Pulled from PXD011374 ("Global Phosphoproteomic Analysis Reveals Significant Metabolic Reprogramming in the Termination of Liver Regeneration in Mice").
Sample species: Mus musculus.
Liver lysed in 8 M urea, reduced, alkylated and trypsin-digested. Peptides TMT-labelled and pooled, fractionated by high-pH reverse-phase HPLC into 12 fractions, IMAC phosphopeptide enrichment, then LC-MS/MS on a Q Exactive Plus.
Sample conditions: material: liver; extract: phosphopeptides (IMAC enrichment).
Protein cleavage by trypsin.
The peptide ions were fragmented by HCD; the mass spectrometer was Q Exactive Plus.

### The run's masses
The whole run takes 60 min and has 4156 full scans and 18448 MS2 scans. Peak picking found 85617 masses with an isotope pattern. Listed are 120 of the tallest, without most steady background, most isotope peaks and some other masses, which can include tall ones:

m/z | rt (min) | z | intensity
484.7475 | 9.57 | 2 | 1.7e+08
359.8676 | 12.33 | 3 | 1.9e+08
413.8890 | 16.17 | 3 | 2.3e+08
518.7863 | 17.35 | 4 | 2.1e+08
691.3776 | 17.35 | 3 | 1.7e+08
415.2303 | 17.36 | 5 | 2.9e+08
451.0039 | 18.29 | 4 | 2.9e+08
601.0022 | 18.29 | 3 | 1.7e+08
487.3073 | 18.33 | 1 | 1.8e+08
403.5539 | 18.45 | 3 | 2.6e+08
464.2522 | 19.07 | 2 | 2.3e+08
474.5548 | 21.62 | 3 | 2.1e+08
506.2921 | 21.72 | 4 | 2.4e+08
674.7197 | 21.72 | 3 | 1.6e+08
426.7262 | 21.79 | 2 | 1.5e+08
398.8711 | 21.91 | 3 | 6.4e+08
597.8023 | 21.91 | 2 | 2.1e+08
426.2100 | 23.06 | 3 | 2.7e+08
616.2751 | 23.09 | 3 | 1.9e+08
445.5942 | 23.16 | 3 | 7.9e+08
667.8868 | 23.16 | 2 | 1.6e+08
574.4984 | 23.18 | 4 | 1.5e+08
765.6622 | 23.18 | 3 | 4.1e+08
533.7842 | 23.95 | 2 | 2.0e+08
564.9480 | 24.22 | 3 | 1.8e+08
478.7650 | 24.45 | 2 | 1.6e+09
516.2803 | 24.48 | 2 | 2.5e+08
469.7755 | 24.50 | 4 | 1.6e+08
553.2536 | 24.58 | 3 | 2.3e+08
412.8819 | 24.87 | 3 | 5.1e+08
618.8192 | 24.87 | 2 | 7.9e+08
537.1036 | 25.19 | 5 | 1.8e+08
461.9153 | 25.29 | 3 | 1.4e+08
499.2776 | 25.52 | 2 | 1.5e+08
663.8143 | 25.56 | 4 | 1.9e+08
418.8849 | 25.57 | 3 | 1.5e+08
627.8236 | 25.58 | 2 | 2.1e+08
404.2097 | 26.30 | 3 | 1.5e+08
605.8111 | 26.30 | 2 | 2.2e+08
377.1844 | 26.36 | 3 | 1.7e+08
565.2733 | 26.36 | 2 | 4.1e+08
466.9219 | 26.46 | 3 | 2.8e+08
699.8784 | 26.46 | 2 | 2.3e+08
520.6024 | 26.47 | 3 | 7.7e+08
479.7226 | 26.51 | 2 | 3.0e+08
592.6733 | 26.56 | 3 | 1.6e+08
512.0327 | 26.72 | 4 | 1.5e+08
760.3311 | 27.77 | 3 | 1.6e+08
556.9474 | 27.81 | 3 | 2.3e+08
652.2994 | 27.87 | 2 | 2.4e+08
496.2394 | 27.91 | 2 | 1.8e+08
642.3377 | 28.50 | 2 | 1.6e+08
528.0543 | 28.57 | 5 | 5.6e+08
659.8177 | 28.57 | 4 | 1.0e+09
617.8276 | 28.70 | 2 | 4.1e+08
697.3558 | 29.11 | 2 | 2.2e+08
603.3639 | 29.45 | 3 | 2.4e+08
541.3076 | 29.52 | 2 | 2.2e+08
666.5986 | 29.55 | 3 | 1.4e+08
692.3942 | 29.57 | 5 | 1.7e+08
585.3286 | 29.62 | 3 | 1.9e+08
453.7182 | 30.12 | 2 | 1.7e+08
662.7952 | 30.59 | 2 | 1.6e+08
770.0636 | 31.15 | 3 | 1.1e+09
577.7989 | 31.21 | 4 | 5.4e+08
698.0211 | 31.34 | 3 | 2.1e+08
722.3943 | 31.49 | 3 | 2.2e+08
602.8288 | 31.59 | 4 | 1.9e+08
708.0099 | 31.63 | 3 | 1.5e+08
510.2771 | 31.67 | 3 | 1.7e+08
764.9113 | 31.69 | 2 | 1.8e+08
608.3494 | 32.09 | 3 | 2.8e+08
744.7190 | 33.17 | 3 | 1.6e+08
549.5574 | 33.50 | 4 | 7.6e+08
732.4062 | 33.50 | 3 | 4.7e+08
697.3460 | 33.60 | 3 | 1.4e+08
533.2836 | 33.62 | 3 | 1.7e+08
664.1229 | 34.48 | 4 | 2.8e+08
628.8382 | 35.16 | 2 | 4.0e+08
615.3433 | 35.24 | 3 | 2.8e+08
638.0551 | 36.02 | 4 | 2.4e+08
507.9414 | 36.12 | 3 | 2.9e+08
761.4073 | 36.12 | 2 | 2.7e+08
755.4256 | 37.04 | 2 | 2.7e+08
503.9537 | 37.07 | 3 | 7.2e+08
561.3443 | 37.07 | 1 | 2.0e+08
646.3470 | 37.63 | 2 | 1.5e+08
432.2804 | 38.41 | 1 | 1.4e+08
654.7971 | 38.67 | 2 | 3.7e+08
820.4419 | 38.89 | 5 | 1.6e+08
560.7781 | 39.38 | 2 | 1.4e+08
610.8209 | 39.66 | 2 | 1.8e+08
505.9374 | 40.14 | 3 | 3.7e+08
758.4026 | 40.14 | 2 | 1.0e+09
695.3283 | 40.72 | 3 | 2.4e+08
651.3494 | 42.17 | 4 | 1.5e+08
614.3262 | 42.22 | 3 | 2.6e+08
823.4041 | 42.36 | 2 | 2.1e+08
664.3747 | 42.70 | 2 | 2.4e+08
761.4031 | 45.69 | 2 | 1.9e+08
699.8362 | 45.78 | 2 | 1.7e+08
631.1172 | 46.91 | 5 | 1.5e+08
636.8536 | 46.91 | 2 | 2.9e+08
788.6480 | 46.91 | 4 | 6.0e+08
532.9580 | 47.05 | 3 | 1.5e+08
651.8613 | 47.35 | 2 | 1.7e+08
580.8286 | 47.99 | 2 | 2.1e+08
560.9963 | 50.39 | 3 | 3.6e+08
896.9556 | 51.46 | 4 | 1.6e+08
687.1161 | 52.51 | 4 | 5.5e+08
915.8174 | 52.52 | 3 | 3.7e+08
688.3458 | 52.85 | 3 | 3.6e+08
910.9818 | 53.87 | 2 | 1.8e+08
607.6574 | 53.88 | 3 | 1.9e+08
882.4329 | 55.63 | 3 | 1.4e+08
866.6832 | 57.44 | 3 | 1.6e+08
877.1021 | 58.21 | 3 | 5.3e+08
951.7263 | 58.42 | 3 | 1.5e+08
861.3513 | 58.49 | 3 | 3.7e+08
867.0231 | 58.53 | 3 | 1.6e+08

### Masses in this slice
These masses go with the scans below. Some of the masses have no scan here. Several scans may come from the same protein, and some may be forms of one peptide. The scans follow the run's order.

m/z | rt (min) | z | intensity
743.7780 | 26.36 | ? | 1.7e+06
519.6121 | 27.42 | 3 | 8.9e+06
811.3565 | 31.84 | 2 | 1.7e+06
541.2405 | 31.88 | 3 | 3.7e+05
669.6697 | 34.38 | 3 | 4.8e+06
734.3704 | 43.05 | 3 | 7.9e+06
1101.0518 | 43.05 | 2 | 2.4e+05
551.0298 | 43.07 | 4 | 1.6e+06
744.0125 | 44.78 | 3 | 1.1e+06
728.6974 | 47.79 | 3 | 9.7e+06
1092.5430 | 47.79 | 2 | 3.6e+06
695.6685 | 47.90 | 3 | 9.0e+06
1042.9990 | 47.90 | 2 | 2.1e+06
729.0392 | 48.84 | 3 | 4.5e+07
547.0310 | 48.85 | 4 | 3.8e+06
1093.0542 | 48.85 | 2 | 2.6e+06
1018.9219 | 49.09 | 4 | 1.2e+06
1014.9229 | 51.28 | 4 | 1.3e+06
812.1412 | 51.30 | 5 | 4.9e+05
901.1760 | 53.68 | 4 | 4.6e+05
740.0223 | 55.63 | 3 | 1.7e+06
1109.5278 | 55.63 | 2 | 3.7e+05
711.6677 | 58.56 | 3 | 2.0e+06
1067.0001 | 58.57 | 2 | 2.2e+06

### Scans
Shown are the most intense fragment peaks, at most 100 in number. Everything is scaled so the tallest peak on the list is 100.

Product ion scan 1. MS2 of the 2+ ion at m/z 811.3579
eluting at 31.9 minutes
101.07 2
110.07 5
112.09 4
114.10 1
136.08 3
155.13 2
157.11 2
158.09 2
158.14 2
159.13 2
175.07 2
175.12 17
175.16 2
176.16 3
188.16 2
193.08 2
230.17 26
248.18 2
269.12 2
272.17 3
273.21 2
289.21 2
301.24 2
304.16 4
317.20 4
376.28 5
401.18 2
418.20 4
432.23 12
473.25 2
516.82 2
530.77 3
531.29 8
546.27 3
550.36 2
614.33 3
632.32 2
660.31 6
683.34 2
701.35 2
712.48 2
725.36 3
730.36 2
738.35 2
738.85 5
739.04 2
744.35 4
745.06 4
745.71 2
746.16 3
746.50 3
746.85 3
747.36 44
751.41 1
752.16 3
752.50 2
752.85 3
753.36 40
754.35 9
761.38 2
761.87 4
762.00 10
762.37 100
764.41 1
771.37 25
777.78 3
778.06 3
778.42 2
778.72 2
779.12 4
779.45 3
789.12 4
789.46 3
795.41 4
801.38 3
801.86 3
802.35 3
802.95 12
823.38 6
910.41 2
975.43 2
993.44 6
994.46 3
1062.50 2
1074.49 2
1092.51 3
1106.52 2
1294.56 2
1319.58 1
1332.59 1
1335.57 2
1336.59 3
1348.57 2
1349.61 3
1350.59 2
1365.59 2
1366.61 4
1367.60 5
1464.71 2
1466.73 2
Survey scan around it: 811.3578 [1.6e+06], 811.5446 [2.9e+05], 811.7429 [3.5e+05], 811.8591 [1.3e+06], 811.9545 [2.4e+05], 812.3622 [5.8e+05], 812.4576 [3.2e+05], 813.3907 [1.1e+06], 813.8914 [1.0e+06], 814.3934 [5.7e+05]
Proposed peptides:
* [TMT6plex]-SDNNYST[Phospho]LNER, 95%
Source protein: a variant or close relative of Catenin delta-1 (Ctnnd1, P30999)
Annotated peaks: 112.09 (immonium R-17), 136.08 (immonium Y), 157.11 (y1-18), 158.09 (y1-17), 175.12 (y1), 230.17 (cleaved tag), 289.21 (a1), 304.16 (y2), 317.20 (b1), 401.18 (y3-17), 418.20 (y3), 432.23 (b2), 531.29 (y4), 546.27 (b3), 614.33 (y5-98), 632.32 (a4), 660.31 (b4), 701.35 (y6-98), 762.37 (p-98^2+), 802.35 (p-18^2+), 823.38 (b5), 910.41 (b6), 993.44 (b7-98), 1092.51 (y9-98), 1106.52 (b8-98), 1349.61 (b10-98)

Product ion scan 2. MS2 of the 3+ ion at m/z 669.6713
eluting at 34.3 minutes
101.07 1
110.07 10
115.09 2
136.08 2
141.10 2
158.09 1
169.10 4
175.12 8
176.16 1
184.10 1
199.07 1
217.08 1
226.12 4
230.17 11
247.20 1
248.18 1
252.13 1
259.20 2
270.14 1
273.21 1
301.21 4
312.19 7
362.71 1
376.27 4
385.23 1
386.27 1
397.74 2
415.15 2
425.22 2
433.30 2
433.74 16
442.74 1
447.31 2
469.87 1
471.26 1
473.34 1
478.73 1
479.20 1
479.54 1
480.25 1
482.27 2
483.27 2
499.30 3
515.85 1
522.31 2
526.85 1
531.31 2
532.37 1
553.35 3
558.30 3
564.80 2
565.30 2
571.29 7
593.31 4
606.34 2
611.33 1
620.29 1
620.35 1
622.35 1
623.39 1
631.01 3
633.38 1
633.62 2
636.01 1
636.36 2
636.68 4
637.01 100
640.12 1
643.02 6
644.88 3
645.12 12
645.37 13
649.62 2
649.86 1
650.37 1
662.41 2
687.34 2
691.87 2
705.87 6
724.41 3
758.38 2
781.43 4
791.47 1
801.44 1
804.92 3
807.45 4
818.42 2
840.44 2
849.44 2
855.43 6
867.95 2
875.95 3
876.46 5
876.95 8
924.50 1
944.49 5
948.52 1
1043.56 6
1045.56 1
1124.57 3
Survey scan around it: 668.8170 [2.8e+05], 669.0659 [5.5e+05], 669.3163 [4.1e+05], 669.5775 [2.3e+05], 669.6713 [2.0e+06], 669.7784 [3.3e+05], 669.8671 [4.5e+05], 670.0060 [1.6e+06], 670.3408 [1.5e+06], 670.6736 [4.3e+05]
Proposed peptides:
* [TMT6plex]-APS[Phospho]RQDVYGPQPQVR, 99%
Source protein: Catenin delta-1 (Ctnnd1, P30999)
Annotated peaks: 101.07 (immonium Q), 136.08 (immonium Y), 158.09 (y1-17), 175.12 (y1), 226.12 (int PQ), 230.17 (cleaved tag), 273.21 (a1), 301.21 (b1), 312.19 (b4-98^2+), 362.71 (y6^2+), 433.74 (b6-98^2+), 482.27 (y4-17), 483.27 (b7-98^2+), 499.30 (y4), 564.80 (b8-98^2+), 593.31 (b9-98^2+), 623.39 (b4-98), 637.01 (p-98^3+), 705.87 (b11-98^2+), 724.41 (y6), 781.43 (y7), 804.92 (y14-98^2+), 818.42 (b13-98^2+), 944.49 (y8), 1043.56 (y9)

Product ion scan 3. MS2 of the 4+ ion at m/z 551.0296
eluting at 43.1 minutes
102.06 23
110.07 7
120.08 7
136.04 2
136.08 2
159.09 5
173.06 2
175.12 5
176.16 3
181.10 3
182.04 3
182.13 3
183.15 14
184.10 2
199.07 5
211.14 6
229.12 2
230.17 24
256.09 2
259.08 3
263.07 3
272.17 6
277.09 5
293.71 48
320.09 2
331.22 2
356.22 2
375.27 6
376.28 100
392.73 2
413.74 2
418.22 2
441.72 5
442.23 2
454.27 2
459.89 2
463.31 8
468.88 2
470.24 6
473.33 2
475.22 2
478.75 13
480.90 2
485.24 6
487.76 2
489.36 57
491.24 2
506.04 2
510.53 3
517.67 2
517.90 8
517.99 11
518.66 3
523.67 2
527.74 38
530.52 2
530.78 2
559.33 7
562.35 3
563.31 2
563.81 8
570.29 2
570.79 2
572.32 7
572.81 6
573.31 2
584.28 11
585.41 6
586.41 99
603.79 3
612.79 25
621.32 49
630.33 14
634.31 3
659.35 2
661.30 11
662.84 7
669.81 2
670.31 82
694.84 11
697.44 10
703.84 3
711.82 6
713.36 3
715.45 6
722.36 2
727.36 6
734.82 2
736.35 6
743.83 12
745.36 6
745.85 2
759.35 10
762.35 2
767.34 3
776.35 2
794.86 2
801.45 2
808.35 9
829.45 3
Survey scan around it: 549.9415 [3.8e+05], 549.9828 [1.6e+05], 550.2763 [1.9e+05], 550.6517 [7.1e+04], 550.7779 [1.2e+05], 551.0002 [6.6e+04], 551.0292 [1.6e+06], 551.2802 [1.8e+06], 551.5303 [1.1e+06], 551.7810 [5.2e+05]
Proposed peptides:
* [TMT6plex]-TLDRS[Phospho]GDLGDM[Oxidation]EPLK[TMT6plex], 95%
Source protein: Catenin delta-1 (Ctnnd1, P30999)
Annotated peaks: 102.06 (immonium E), 173.06 (int GD), 183.15 (int PL-28), 211.14 (int PL), 229.12 (int LD), 230.17 (cleaved tag), 259.08 (int M[Oxidation]E-18), 263.07 (int DM[Oxidation]), 277.09 (int M[Oxidation]E), 293.71 (y3^2+), 320.09 (int GDM[Oxidation]), 331.22 (b1), 376.28 (y1), 392.73 (b5-98^2+), 441.72 (b5^2+), 478.75 (b7-98^2+), 489.36 (y2), 527.74 (b7^2+), 559.33 (b3), 563.81 (b9-98^2+), 584.28 (b8^2+), 586.41 (y3), 603.79 (b9-18^2+), 612.79 (b9^2+), 621.32 (b10-98^2+), 661.30 (b10-18^2+), 670.31 (b10^2+), 694.84 (b11-98^2+), 697.44 (y4-18), 715.45 (y4), 734.82 (b11-18^2+), 743.83 (b11^2+), 808.35 (b12^2+)

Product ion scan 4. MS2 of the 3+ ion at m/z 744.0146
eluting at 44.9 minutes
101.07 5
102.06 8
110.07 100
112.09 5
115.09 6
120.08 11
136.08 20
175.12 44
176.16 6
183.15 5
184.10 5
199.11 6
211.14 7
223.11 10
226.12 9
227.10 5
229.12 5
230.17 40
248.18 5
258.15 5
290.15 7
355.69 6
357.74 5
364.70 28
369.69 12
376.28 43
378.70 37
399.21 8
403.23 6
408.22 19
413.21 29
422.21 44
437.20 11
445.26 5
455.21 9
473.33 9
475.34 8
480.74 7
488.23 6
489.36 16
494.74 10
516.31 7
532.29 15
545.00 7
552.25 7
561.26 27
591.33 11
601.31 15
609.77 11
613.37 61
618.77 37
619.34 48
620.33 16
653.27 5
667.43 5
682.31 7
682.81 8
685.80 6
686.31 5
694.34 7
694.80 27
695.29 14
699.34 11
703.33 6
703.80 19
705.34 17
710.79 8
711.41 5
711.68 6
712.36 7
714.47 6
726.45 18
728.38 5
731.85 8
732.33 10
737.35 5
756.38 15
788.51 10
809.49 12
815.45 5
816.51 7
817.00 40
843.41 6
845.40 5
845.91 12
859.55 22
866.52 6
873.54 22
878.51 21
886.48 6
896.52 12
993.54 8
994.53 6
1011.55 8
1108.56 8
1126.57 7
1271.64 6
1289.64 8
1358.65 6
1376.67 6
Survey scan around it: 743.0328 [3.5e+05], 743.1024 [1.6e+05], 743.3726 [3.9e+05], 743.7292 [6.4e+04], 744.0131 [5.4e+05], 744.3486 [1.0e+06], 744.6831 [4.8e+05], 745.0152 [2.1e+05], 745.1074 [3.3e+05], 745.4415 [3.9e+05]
Proposed peptides:
* [TMT6plex]-SQSSHSYDDST[Phospho]LPLIDR, 75%
* [TMT6plex]-SQSSHSYDDS[Phospho]TLPLIDR, 25%
Too few site-determining ions to place the modification firmly.
Source protein: Catenin delta-1 (Ctnnd1, P30999)
Annotated peaks for the leading candidate: 101.07 (immonium Q), 110.07 (immonium H), 112.09 (immonium R-17), 136.08 (immonium Y), 175.12 (y1), 183.15 (int LP-28), 211.14 (int LP), 229.12 (int ID), 230.17 (cleaved tag), 290.15 (y2), 369.69 (b5-18^2+), 378.70 (b5^2+), 403.23 (y3), 413.21 (b6-18^2+), 422.21 (b6^2+), 445.26 (b2), 494.74 (b7-18^2+), 516.31 (y4), 532.29 (b3), 552.25 (b8-18^2+), 561.26 (b8^2+), 601.31 (b4-18), 609.77 (b9-18^2+), 613.37 (y5), 618.77 (b9^2+), 685.80 (y11-17^2+), 703.80 (b11-98^2+), 726.45 (y6), 756.38 (b5), 809.49 (y7-98), 843.41 (b6), 896.52 (y8-98), 1011.55 (y9-98), 1126.57 (y10-98), 1289.64 (y11-98), 1376.67 (y12-98)

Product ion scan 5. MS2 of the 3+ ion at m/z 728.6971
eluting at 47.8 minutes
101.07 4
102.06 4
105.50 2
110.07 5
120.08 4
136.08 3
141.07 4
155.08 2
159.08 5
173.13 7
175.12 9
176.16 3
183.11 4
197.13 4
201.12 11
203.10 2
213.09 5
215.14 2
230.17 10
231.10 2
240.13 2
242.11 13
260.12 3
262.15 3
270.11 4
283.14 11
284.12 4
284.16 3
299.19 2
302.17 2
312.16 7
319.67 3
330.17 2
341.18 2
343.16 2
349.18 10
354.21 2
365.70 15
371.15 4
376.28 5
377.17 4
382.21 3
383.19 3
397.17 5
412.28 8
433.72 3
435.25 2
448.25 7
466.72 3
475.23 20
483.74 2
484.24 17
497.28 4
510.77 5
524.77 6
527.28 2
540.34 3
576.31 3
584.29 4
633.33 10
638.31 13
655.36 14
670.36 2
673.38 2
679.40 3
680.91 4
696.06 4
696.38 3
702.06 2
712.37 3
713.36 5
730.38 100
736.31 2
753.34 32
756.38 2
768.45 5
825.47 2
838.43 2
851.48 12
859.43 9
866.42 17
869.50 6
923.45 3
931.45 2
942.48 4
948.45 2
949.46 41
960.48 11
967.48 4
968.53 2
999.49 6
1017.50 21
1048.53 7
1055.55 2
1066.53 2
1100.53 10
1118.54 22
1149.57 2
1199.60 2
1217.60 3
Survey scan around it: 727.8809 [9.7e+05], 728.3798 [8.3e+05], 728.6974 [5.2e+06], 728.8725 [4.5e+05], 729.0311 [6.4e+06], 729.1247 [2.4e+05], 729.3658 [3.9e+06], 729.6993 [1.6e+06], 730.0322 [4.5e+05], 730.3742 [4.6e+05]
Proposed peptides:
* [TMT6plex]-S[Phospho]IQDLTVTGTEPGQVSSR, 99%
Source protein: Mitogen-activated protein kinase kinase kinase 7 (Map3k7, Q62073)
Annotated peaks: 101.07 (immonium Q), 102.06 (immonium E), 141.07 (int TG-18), 155.08 (int PG), 159.08 (int TG), 173.13 (int TV-28), 175.12 (y1), 183.11 (int TV-18), 197.13 (int LT-18), 201.12 (int TV), 203.10 (int TE-28), 213.09 (int TE-18), 215.14 (int LT), 230.17 (cleaved tag), 231.10 (int TE), 242.11 (int TGT-18), 260.12 (int TGT), 262.15 (y2), 283.14 (int PGQ), 284.12 (int EPG), 284.16 (int TVT-18), 302.17 (int TVT), 312.16 (int DLT-18), 330.17 (int DLT), 349.18 (y3), 365.70 (y7^2+), 382.21 (int PGQV), 397.17 (b1), 412.28 (b2-98), 448.25 (y4), 540.34 (b3-98), 576.31 (y5), 633.33 (y6), 638.31 (b3), 655.36 (b4-98), 712.37 (y7-18), 713.36 (y7-17), 730.38 (y7), 736.31 (b4-17), 753.34 (b4), 768.45 (b5-98), 838.43 (a5), 859.43 (y8), 866.42 (b5), 869.50 (b6-98), 949.46 (b6-18), 960.48 (y9), 967.48 (b6), 999.49 (y10-18), 1017.50 (y10), 1048.53 (b7-18), 1066.53 (b7), 1100.53 (y11-18), 1118.54 (y11), 1149.57 (b8-18), 1199.60 (y12-18), 1217.60 (y12)

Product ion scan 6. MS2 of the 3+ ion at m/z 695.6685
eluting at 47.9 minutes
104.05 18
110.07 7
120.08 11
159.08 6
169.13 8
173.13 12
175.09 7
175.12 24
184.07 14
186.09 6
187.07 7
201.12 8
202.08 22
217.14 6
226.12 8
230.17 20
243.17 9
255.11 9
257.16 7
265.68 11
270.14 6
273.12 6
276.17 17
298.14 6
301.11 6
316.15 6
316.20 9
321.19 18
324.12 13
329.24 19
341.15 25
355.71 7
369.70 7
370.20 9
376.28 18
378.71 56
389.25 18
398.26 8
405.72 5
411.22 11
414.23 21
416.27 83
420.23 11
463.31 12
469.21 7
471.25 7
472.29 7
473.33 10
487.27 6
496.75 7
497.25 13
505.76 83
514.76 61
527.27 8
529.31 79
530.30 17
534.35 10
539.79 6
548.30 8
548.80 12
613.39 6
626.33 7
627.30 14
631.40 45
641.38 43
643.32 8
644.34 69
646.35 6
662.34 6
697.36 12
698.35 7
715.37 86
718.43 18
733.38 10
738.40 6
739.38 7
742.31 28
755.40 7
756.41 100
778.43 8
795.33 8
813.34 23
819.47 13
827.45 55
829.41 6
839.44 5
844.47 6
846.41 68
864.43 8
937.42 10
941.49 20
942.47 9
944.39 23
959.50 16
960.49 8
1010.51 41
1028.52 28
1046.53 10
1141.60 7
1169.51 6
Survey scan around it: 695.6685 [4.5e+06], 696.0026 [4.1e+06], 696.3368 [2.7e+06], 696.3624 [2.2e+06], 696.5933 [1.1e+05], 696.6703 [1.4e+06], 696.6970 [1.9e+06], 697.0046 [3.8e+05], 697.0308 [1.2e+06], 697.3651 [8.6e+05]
Proposed peptides:
* [TMT6plex]-VSPQDANSLMAN[Deamidated]GT[Phospho]LTR, 90%
Source protein: Catenin delta-1 (Ctnnd1, P30999)
Annotated peaks: 104.05 (immonium M), 159.08 (int DA-28), 173.13 (int SL-28), 175.12 (y1), 184.07 (int NS-18), 186.09 (int AN), 187.07 (int DA), 201.12 (int SL), 202.08 (int NS), 226.12 (int PQ), 230.17 (cleaved tag), 255.11 (int ANS-18), 273.12 (int ANS), 276.17 (y2), 301.11 (int DAN), 329.24 (b1), 341.15 (int PQD), 389.25 (y3), 398.26 (b2-18), 416.27 (b2), 472.29 (y4-98), 529.31 (y5-98), 613.39 (a4), 641.38 (b4), 644.34 (y6-98), 715.37 (y7-98), 738.40 (b5-18), 739.38 (b5-17), 742.31 (y6), 756.41 (b5), 795.33 (y7-18), 813.34 (y7), 827.45 (b6), 846.41 (y8-98), 941.49 (b7), 944.39 (y8), 959.50 (y9-98), 1010.51 (b8-18), 1028.52 (b8), 1046.53 (y10-98), 1141.60 (b9)

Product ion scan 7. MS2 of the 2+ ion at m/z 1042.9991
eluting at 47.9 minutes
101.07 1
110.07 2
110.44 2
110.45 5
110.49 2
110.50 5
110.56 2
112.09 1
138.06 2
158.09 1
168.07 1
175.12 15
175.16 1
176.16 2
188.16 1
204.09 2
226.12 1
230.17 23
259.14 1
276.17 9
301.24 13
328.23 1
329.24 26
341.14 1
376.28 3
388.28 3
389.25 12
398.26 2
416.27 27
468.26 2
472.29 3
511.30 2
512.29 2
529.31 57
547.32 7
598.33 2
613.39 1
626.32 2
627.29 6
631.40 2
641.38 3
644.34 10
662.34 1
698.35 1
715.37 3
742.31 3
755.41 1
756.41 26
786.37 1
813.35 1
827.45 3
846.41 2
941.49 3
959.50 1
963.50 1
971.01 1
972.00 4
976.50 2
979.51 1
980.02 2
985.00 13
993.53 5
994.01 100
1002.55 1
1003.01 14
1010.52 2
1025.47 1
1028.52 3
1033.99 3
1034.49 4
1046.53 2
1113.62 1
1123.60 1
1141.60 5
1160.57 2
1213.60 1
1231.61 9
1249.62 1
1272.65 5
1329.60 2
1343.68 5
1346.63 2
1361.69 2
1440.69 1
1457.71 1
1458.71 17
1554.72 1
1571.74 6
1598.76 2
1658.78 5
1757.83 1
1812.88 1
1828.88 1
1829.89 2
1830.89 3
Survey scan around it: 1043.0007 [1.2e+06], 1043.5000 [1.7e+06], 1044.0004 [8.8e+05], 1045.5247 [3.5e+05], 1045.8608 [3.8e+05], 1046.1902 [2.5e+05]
Same neutral mass as scan 6, in a different charge state and at about the same time. Shared peaks include scan 6's b7, b8, b9, y1, y2, y3, y6 and y7.
Proposed peptides:
* [TMT6plex]-VSPQDANSLMAN[Deamidated]GT[Phospho]LTR, 90%
Source protein: Catenin delta-1 (Ctnnd1, P30999)
Annotated peaks: 101.07 (immonium Q), 112.09 (immonium R-17), 158.09 (y1-17), 175.12 (y1), 226.12 (int PQ), 230.17 (cleaved tag), 259.14 (y2-17), 276.17 (y2), 301.24 (a1), 329.24 (b1), 341.14 (int PQD), 388.28 (a2), 389.25 (y3), 398.26 (b2-18), 416.27 (b2), 472.29 (y4-98), 529.31 (y5-98), 613.39 (a4), 627.29 (y5), 641.38 (b4), 644.34 (y6-98), 715.37 (y7-98), 742.31 (y6), 756.41 (b5), 813.35 (y7), 827.45 (b6), 846.41 (y8-98), 941.49 (b7), 959.50 (y9-98), 994.01 (p-98^2+), 1010.52 (b8-18), 1028.52 (b8), 1033.99 (p-18^2+), 1034.49 (p-17^2+), 1046.53 (y10-98), 1123.60 (b9-18), 1141.60 (b9), 1160.57 (y11-98), 1231.61 (y12-98), 1272.65 (b10), 1329.60 (y12), 1343.68 (b11), 1346.63 (y13-98), 1440.69 (b12-18), 1458.71 (b12), 1571.74 (y15-98), 1598.76 (b14-98), 1658.78 (y16-98), 1812.88 (b16-98)

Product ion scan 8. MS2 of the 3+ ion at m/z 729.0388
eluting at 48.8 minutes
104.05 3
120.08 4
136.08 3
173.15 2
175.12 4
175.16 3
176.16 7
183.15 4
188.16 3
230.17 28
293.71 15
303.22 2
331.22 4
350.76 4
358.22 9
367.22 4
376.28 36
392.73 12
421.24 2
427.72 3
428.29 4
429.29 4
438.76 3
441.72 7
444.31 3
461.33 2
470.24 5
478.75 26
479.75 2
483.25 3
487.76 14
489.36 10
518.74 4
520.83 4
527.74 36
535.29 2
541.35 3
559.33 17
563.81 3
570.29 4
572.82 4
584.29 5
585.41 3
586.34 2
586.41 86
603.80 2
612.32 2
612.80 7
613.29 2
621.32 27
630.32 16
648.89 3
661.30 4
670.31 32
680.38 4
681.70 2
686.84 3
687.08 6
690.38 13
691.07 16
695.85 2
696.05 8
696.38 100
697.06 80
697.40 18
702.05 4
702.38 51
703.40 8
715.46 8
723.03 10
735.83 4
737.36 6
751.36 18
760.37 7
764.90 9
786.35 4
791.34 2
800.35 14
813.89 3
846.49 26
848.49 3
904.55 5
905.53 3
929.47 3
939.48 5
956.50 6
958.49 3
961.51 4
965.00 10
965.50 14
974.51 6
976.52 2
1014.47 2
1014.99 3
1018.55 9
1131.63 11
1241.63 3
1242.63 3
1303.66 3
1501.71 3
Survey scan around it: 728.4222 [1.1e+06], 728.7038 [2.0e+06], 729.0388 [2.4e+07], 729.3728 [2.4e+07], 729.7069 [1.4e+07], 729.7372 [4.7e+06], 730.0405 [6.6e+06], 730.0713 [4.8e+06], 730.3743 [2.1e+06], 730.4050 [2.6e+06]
Relative to scan 3, this peptide measures about 15.99 Da lighter. The peaks in common include that scan's b7^2+, b8^2+, b10^2+, y1, y2, y3, y3^2+ and y4. Moved by the same mass, divided by the ion's charge: scan 3's b11^2+ to 735.83, b12^2+ to 800.35.
Proposed peptides:
* [TMT6plex]-TLDRS[Phospho]GDLGDMEPLK[TMT6plex], 99%
Source protein: Catenin delta-1 (Ctnnd1, P30999)
Annotated peaks: 104.05 (immonium M), 230.17 (cleaved tag), 293.71 (y3^2+), 303.22 (a1), 331.22 (b1), 358.22 (b4^2+), 376.28 (y1), 392.73 (b5-98^2+), 421.24 (b6-98^2+), 441.72 (b5^2+), 444.31 (b2), 478.75 (b7-98^2+), 489.36 (y2), 518.74 (b7-18^2+), 527.74 (b7^2+), 535.29 (b8-98^2+), 559.33 (b3), 563.81 (b9-98^2+), 584.29 (b8^2+), 586.41 (y3), 621.32 (b10-98^2+), 661.30 (b10-18^2+), 670.31 (b10^2+), 686.84 (b11-98^2+), 696.38 (p-98^3+), 715.46 (y4), 723.03 (p-18^3+), 735.83 (b11^2+), 751.36 (b12-98^2+), 764.90 (y12-98^2+), 800.35 (b12^2+), 813.89 (y12^2+), 846.49 (y5), 956.50 (b7-98), 1018.55 (y7), 1131.63 (y8), 1241.63 (b10-98), 1242.63 (b10-98 isotope), 1501.71 (b12-98)

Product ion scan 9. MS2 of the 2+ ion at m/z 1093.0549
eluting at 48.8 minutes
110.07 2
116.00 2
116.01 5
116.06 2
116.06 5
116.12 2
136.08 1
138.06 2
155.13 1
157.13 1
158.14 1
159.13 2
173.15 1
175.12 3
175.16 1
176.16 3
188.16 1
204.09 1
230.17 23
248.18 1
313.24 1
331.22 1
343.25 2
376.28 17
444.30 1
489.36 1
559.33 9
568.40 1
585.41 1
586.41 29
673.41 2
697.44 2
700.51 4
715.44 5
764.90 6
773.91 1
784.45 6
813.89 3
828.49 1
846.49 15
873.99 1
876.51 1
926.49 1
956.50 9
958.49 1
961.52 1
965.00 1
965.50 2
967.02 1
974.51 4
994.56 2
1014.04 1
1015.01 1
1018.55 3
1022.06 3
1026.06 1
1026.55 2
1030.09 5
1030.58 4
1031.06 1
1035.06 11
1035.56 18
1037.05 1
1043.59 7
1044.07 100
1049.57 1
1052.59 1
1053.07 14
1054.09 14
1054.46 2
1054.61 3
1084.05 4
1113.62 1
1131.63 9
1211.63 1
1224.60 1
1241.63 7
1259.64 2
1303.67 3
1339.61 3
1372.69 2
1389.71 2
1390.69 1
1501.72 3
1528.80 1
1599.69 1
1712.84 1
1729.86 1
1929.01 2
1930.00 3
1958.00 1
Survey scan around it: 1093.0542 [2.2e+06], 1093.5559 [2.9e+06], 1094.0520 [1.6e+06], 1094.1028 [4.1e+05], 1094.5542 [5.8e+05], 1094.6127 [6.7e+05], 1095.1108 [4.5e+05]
The same neutral mass as scan 8, in a different charge state and at about the same time. The peaks in common include that scan's b3, y1, y2, y3, y5, y7, y8 and y12^2+.
Proposed peptides:
* [TMT6plex]-TLDRS[Phospho]GDLGDMEPLK[TMT6plex], 99%
Source protein: Catenin delta-1 (Ctnnd1, P30999)
Annotated peaks: 230.17 (cleaved tag), 331.22 (b1), 376.28 (y1), 444.30 (b2), 489.36 (y2), 559.33 (b3), 568.40 (y3-18), 586.41 (y3), 697.44 (y4-18), 764.90 (y12-98^2+), 784.45 (b5-98), 813.89 (y12^2+), 828.49 (y5-18), 846.49 (y5), 956.50 (b7-98), 961.52 (y6), 1018.55 (y7), 1044.07 (p-98^2+), 1084.05 (p-18^2+), 1113.62 (y8-18), 1131.63 (y8), 1241.63 (b10-98), 1303.67 (y10), 1339.61 (b10), 1501.72 (b12-98), 1528.80 (y12-98), 1599.69 (b12)

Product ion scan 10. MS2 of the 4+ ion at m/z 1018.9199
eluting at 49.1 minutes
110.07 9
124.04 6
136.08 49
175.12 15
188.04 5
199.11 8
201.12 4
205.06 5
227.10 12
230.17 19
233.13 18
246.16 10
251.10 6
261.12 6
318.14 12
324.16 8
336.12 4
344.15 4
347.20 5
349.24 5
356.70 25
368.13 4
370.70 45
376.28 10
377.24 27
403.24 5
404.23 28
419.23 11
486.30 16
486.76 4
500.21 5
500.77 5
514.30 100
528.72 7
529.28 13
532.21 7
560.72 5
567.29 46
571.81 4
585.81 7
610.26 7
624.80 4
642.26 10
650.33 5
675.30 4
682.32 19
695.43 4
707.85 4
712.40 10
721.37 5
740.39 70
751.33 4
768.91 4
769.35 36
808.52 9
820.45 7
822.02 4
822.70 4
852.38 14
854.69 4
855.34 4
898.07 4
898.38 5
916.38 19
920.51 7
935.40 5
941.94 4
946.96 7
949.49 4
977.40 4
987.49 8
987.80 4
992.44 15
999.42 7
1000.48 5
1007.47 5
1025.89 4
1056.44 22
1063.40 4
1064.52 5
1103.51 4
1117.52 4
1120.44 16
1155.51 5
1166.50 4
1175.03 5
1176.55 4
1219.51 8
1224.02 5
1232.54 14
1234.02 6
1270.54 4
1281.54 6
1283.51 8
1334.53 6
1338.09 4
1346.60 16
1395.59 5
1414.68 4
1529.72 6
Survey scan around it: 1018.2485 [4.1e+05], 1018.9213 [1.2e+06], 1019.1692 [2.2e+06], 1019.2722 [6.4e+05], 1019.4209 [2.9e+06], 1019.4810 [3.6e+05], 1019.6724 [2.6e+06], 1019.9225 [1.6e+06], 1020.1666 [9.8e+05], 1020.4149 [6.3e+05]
Proposed peptides:
* [TMT6plex]-FHPEPYGLEDDQRS[Phospho]MGYDDLDYGM[Oxidation]M[Oxidation]SDYGTAR, 99%
Source protein: Catenin delta-1 (Ctnnd1, P30999)
Annotated peaks: 110.07 (immonium H), 136.08 (immonium Y), 175.12 (y1), 199.11 (int PE-28), 205.06 (int GM[Oxidation]), 227.10 (int PE), 230.17 (cleaved tag), 233.13 (int PY-28), 246.16 (y2), 261.12 (int PY), 318.14 (int PYG), 324.16 (int PEP), 336.12 (int GYD), 344.15 (int DDL), 347.20 (y3), 349.24 (a1), 368.13 (int YGM[Oxidation]), 370.70 (b4^2+), 377.24 (b1), 404.23 (y4), 419.23 (b5^2+), 486.30 (a2), 500.21 (y9-64^2+), 500.77 (b6^2+), 514.30 (b2), 528.72 (y10-64^2+), 529.28 (b7^2+), 532.21 (y9^2+), 560.72 (y10^2+), 567.29 (y5), 585.81 (b8^2+), 610.26 (y11-64^2+), 642.26 (y11^2+), 650.33 (b9^2+), 675.30 (int PYGLED), 682.32 (y6), 707.85 (b10^2+), 712.40 (a4), 740.39 (b4), 751.33 (y7-18), 769.35 (y7), 852.38 (y8-64), 854.69 (b19^3+), 898.38 (y8-18), 916.38 (y8), 941.94 (b14-98^2+), 999.42 (y9-64), 1007.47 (b15-98^2+), 1056.44 (y10-64), 1117.52 (b17-98^2+), 1120.44 (y10), 1166.50 (b17^2+), 1175.03 (b18-98^2+), 1219.51 (y11-64), 1224.02 (b18^2+), 1232.54 (b19-98^2+), 1281.54 (b19^2+), 1283.51 (y11), 1334.53 (y12-64), 1338.09 (b20^2+), 1346.60 (b21-98^2+), 1395.59 (b21^2+), 1414.68 (b10), 1529.72 (b11)

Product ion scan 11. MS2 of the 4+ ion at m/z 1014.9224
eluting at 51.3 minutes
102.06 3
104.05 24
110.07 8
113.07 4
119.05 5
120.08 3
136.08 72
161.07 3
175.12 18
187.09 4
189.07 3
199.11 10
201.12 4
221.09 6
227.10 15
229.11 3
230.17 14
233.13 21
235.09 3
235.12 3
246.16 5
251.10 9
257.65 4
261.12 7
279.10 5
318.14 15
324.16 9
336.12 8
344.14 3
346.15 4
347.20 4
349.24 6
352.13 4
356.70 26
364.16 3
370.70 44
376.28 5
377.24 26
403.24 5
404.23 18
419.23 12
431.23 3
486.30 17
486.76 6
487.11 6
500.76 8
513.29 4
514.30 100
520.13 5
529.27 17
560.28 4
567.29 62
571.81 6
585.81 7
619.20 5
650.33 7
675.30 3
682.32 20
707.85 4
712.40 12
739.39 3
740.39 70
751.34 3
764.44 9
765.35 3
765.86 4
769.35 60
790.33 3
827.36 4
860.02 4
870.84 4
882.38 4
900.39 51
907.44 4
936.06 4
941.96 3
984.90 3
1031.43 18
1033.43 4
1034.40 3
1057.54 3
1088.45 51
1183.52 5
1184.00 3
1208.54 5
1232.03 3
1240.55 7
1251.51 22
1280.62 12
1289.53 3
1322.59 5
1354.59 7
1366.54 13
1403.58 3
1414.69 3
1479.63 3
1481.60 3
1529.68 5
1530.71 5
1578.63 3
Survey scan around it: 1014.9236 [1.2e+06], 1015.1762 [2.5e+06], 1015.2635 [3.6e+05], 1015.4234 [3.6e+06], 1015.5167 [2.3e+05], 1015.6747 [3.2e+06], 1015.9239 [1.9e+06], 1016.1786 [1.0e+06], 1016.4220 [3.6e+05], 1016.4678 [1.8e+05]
Against scan 10, the neutral mass is about 15.99 Da lighter. Shared peaks include that scan's b10^2+, y1, y2, y3, y4, y5, y6 and y7. Moved by the same mass: that scan's y8 to 900.39.
Proposed peptides:
* [TMT6plex]-FHPEPYGLEDDQRS[Phospho]M[Oxidation]GYDDLDYGMMSDYGTAR, 98%
Source protein: Catenin delta-1 (Ctnnd1, P30999)
Annotated peaks: 102.06 (immonium E), 104.05 (immonium M), 110.07 (immonium H), 120.08 (immonium F), 136.08 (immonium Y), 161.07 (int GM-28), 175.12 (y1), 189.07 (int GM), 199.11 (int PE-28), 221.09 (int YG), 227.10 (int PE), 230.17 (cleaved tag), 233.13 (int PY-28), 235.12 (int HP), 246.16 (y2), 251.10 (int YD-28), 257.65 (b2^2+), 261.12 (int PY), 279.10 (int YD), 318.14 (int PYG), 324.16 (int PEP), 336.12 (int GYD), 344.14 (int DDL), 346.15 (int HPE-18), 347.20 (y3), 349.24 (a1), 352.13 (int YGM), 364.16 (int HPE), 370.70 (b4^2+), 377.24 (b1), 404.23 (y4), 419.23 (b5^2+), 431.23 (int PYGL), 486.30 (a2), 500.76 (b6^2+), 514.30 (b2), 529.27 (b7^2+), 567.29 (y5), 585.81 (b8^2+), 650.33 (b9^2+), 675.30 (int PYGLED), 682.32 (y6), 707.85 (b10^2+), 712.40 (a4), 740.39 (b4), 751.34 (y7-18), 765.35 (b11^2+), 765.86 (b11^2+ isotope), 769.35 (y7), 860.02 (b19^3+), 882.38 (y8-18), 900.39 (y8), 907.44 (b13^2+), 936.06 (b21^3+), 941.96 (b14-98^2+), 1031.43 (y9), 1057.54 (b7), 1088.45 (y10), 1240.55 (b19-98^2+), 1251.51 (y11), 1289.53 (b19^2+), 1354.59 (b21-98^2+), 1366.54 (y12), 1403.58 (b21^2+), 1414.69 (b10), 1479.63 (y13)

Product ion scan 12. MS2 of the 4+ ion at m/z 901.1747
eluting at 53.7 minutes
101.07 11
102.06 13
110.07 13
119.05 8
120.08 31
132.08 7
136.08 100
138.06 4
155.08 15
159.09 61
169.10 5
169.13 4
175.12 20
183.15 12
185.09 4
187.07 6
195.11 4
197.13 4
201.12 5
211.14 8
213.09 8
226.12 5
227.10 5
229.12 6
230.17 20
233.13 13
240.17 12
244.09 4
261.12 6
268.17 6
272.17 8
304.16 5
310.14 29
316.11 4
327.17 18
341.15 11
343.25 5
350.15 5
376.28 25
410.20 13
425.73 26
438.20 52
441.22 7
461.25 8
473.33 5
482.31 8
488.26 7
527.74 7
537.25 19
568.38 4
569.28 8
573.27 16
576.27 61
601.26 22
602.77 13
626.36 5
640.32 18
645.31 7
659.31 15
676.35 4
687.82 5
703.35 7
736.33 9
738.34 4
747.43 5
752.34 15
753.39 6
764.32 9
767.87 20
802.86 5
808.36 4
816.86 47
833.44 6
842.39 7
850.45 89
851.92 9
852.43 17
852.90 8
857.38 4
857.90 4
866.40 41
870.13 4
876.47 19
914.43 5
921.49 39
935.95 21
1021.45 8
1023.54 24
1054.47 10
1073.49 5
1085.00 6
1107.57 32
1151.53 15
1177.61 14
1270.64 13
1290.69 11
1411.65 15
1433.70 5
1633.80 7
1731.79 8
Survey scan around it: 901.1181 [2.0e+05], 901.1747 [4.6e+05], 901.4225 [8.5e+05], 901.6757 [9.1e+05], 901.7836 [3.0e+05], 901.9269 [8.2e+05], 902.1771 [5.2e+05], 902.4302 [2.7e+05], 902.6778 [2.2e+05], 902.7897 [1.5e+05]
Proposed peptides:
* [TMT6plex]-LRS[Phospho]YEDMIGEEVPPDQYYWAPLAQHER, 95%
Source protein: Catenin delta-1 (Ctnnd1, P30999)
Annotated peaks: 101.07 (immonium Q), 102.06 (immonium E), 110.07 (immonium H), 136.08 (immonium Y), 159.09 (immonium W), 169.10 (int AP), 169.13 (int VP-28), 175.12 (y1), 183.15 (int PL-28), 185.09 (int PD-28), 187.07 (int GE), 195.11 (int PP), 197.13 (int VP), 201.12 (int EV-28), 211.14 (int PL), 213.09 (int PD), 229.12 (int EV), 230.17 (cleaved tag), 244.09 (int DQ), 304.16 (y2), 310.14 (int PPD), 316.11 (int GEE), 341.15 (int PDQ), 343.25 (b1), 350.15 (int YW), 425.73 (y7^2+), 438.20 (int PPDQ), 441.22 (y3), 461.25 (y8^2+), 488.26 (b6-98^2+), 537.25 (b6^2+), 568.38 (b3-98), 569.28 (y4), 601.26 (int PPDQY), 602.77 (b7^2+), 640.32 (y5), 659.31 (b8^2+), 687.82 (b9^2+), 703.35 (b10-98^2+), 752.34 (b10^2+), 764.32 (int PPDQYY), 767.87 (b11-98^2+), 816.86 (b11^2+), 850.45 (y7), 866.40 (b12^2+), 921.49 (y8), 935.95 (y15^2+), 1073.49 (b6), 1085.00 (b16^2+), 1107.57 (y9), 1270.64 (y10), 1433.70 (y11), 1633.80 (b12-98), 1731.79 (b12)

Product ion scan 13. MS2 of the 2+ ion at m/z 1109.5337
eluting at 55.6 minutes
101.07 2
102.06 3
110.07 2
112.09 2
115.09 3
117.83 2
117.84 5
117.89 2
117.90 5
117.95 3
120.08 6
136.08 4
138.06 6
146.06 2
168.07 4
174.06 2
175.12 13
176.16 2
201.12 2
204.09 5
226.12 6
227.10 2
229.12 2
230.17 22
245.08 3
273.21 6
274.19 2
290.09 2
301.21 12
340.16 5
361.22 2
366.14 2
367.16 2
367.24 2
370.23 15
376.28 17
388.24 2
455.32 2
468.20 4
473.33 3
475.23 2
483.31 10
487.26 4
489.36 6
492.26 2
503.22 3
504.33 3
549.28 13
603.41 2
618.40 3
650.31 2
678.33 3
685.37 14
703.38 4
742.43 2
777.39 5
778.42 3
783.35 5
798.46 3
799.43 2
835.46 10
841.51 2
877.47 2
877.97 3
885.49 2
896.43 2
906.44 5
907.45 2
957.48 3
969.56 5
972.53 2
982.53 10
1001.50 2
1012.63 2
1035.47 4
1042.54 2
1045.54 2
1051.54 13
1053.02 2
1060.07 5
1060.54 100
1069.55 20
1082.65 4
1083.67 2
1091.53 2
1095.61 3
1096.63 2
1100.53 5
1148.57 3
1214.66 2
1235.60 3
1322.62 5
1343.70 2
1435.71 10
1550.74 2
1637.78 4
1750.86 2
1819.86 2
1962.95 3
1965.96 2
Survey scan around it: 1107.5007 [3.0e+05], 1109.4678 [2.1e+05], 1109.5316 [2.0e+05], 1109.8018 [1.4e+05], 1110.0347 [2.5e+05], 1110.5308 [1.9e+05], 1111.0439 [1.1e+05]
Proposed peptides:
* [TMT6plex]-AS[Phospho]LSDLSSLEEVEGMSVR, 99%
Source protein: E3 ubiquitin-protein ligase RNF34 (Rnf34, Q99KR6)
Annotated peaks: 102.06 (immonium E), 112.09 (immonium R-17), 175.12 (y1), 201.12 (int LS), 229.12 (int DL), 230.17 (cleaved tag), 273.21 (a1), 274.19 (y2), 301.21 (b1), 361.22 (y3), 370.23 (b2-98), 468.20 (b2), 475.23 (y4-17), 483.31 (b3-98), 492.26 (y4), 549.28 (y5), 650.31 (b4-18), 678.33 (y6), 685.37 (b5-98), 777.39 (y7), 783.35 (b5), 798.46 (b6-98), 885.49 (b7-98), 896.43 (b6), 906.44 (y8), 972.53 (b8-98), 1035.47 (y9), 1060.54 (p-98^2+), 1100.53 (p-18^2+), 1148.57 (y10), 1214.66 (b10-98), 1235.60 (y11), 1322.62 (y12), 1343.70 (b11-98), 1435.71 (y13), 1550.74 (y14), 1637.78 (y15), 1750.86 (y16), 1819.86 (y17-98)

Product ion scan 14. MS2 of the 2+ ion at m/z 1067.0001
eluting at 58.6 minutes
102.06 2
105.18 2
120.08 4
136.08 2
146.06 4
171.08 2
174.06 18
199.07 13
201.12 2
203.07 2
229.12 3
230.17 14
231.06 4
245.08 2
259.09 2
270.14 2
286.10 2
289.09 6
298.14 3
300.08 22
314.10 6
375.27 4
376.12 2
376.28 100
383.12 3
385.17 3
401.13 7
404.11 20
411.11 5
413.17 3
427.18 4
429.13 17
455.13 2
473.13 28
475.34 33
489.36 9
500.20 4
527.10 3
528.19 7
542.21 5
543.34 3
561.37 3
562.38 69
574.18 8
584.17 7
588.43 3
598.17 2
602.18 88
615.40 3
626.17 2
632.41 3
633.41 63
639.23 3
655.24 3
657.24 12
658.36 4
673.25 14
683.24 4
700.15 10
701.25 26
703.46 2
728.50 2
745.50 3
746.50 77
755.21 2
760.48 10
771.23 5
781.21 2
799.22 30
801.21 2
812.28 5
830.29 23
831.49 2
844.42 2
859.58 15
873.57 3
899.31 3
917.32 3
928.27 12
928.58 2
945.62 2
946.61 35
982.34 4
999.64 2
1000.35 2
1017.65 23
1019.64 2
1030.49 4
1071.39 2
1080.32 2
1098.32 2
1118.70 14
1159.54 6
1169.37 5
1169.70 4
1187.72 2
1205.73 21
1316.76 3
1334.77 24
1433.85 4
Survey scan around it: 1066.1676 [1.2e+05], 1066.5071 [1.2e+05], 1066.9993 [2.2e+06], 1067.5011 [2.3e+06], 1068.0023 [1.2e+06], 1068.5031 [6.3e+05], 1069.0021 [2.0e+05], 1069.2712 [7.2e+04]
Proposed peptides:
* [Acetyl]-MDDS[Phospho]EVESTASILASVK[TMT6plex], 99%
Source protein: Catenin delta-1 (Ctnnd1, P30999)
Annotated peaks: 102.06 (immonium E), 146.06 (a1), 174.06 (b1), 201.12 (int SI), 203.07 (int DD-28), 229.12 (int EV), 230.17 (cleaved tag), 231.06 (int DD), 289.09 (b2), 376.12 (a3), 376.28 (y1), 404.11 (b3), 473.13 (b4-98), 475.34 (y2), 527.10 (int DDS[Phospho]E), 562.38 (y3), 602.18 (b5-98), 615.40 (y4-18), 633.41 (y4), 700.15 (b5), 701.25 (b6-98), 746.50 (y5), 771.23 (a6), 781.21 (b6-18), 799.22 (b6), 830.29 (b7-98), 859.58 (y6), 917.32 (b8-98), 928.27 (b7), 946.61 (y7), 999.64 (y8-18), 1017.65 (y8), 1118.70 (y9), 1169.37 (b10-18), 1187.72 (y10-18), 1205.73 (y10), 1316.76 (y11-18), 1334.77 (y11), 1433.85 (y12)

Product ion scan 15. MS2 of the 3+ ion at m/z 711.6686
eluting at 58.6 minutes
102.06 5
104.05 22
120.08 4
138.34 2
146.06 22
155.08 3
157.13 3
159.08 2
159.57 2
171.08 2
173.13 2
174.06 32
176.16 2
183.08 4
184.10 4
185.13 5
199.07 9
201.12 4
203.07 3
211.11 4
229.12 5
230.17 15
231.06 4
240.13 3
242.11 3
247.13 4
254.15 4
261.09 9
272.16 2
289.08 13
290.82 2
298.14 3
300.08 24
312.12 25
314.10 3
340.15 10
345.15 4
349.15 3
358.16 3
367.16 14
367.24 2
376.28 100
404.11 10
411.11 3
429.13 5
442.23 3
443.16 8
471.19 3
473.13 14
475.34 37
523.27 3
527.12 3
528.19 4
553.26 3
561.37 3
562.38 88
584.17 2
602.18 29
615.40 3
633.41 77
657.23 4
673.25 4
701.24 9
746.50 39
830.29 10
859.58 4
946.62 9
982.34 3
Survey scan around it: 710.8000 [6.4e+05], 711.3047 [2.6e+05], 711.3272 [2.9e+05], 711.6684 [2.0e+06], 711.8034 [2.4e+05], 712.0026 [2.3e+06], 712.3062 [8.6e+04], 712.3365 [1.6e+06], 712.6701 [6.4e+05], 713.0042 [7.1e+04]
Same neutral mass as scan 14, at another charge and at about the same time. The peaks in common include that scan's b3, y1, y2, y3, y4, y5, y6 and y7.
Proposed peptides:
* [Acetyl]-MDDS[Phospho]EVESTASILASVK[TMT6plex], 95%
Source protein: Catenin delta-1 (Ctnnd1, P30999)
Annotated peaks: 102.06 (immonium E), 104.05 (immonium M), 146.06 (a1), 157.13 (int LA-28), 159.08 (int AS), 173.13 (int SI-28), 174.06 (b1), 185.13 (int LA), 201.12 (int SI), 203.07 (int DD-28), 211.11 (int EV-18), 229.12 (int EV), 230.17 (cleaved tag), 231.06 (int DD), 254.15 (int ASI-18), 261.09 (a2), 272.16 (int ASI), 289.08 (b2), 376.28 (y1), 404.11 (b3), 473.13 (b4-98), 475.34 (y2), 562.38 (y3), 602.18 (b5-98), 615.40 (y4-18), 633.41 (y4), 701.24 (b6-98), 746.50 (y5), 830.29 (b7-98), 859.58 (y6), 946.62 (y7)

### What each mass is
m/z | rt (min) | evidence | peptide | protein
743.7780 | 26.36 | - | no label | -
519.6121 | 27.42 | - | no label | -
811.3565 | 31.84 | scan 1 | [TMT6plex]-SDNNYST[Phospho]LNER | a variant or close relative of Ctnnd1
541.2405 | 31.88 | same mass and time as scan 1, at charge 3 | [TMT6plex]-SDNNYST[Phospho]LNER | a variant or close relative of Ctnnd1
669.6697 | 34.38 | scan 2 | [TMT6plex]-APS[Phospho]RQDVYGPQPQVR | Ctnnd1
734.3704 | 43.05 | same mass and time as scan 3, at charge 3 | [TMT6plex]-TLDRS[Phospho]GDLGDM[Oxidation]EPLK[TMT6plex] | Ctnnd1
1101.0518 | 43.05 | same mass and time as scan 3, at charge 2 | [TMT6plex]-TLDRS[Phospho]GDLGDM[Oxidation]EPLK[TMT6plex] | Ctnnd1
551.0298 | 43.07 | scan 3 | [TMT6plex]-TLDRS[Phospho]GDLGDM[Oxidation]EPLK[TMT6plex] | Ctnnd1
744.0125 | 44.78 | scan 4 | [TMT6plex]-SQSSHSYDDST[Phospho]LPLIDR (site uncertain) | Ctnnd1
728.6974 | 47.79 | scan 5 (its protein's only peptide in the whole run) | [TMT6plex]-S[Phospho]IQDLTVTGTEPGQVSSR | Map3k7 (rests on one peptide)
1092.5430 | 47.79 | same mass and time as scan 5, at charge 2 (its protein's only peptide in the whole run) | [TMT6plex]-S[Phospho]IQDLTVTGTEPGQVSSR | Map3k7 (rests on one peptide)
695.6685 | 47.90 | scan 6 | [TMT6plex]-VSPQDANSLMAN[Deamidated]GT[Phospho]LTR | Ctnnd1
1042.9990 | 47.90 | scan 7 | [TMT6plex]-VSPQDANSLMAN[Deamidated]GT[Phospho]LTR | Ctnnd1
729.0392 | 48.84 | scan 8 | [TMT6plex]-TLDRS[Phospho]GDLGDMEPLK[TMT6plex] | Ctnnd1
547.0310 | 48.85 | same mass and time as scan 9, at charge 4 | [TMT6plex]-TLDRS[Phospho]GDLGDMEPLK[TMT6plex] | Ctnnd1
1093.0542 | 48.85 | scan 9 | [TMT6plex]-TLDRS[Phospho]GDLGDMEPLK[TMT6plex] | Ctnnd1
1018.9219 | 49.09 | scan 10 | [TMT6plex]-FHPEPYGLEDDQRS[Phospho]MGYDDLDYGM[Oxidation]M[Oxidation]SDYGTAR | Ctnnd1
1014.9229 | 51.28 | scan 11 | [TMT6plex]-FHPEPYGLEDDQRS[Phospho]M[Oxidation]GYDDLDYGMMSDYGTAR | Ctnnd1
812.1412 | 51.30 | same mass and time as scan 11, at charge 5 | [TMT6plex]-FHPEPYGLEDDQRS[Phospho]M[Oxidation]GYDDLDYGMMSDYGTAR | Ctnnd1
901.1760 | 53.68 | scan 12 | [TMT6plex]-LRS[Phospho]YEDMIGEEVPPDQYYWAPLAQHER | Ctnnd1
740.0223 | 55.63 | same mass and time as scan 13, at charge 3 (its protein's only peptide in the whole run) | [TMT6plex]-AS[Phospho]LSDLSSLEEVEGMSVR | Rnf34 (rests on one peptide)
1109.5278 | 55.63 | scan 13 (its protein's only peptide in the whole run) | [TMT6plex]-AS[Phospho]LSDLSSLEEVEGMSVR | Rnf34 (rests on one peptide)
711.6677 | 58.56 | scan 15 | [Acetyl]-MDDS[Phospho]EVESTASILASVK[TMT6plex] | Ctnnd1
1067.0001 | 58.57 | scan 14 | [Acetyl]-MDDS[Phospho]EVESTASILASVK[TMT6plex] | Ctnnd1

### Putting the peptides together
- Scans 1, 2, 3, 4, 6, 7, 8, 9, 10, 11, 12, 14 and 15: 8 peptides of Catenin delta-1 (Ctnnd1, P30999) or of its close relatives.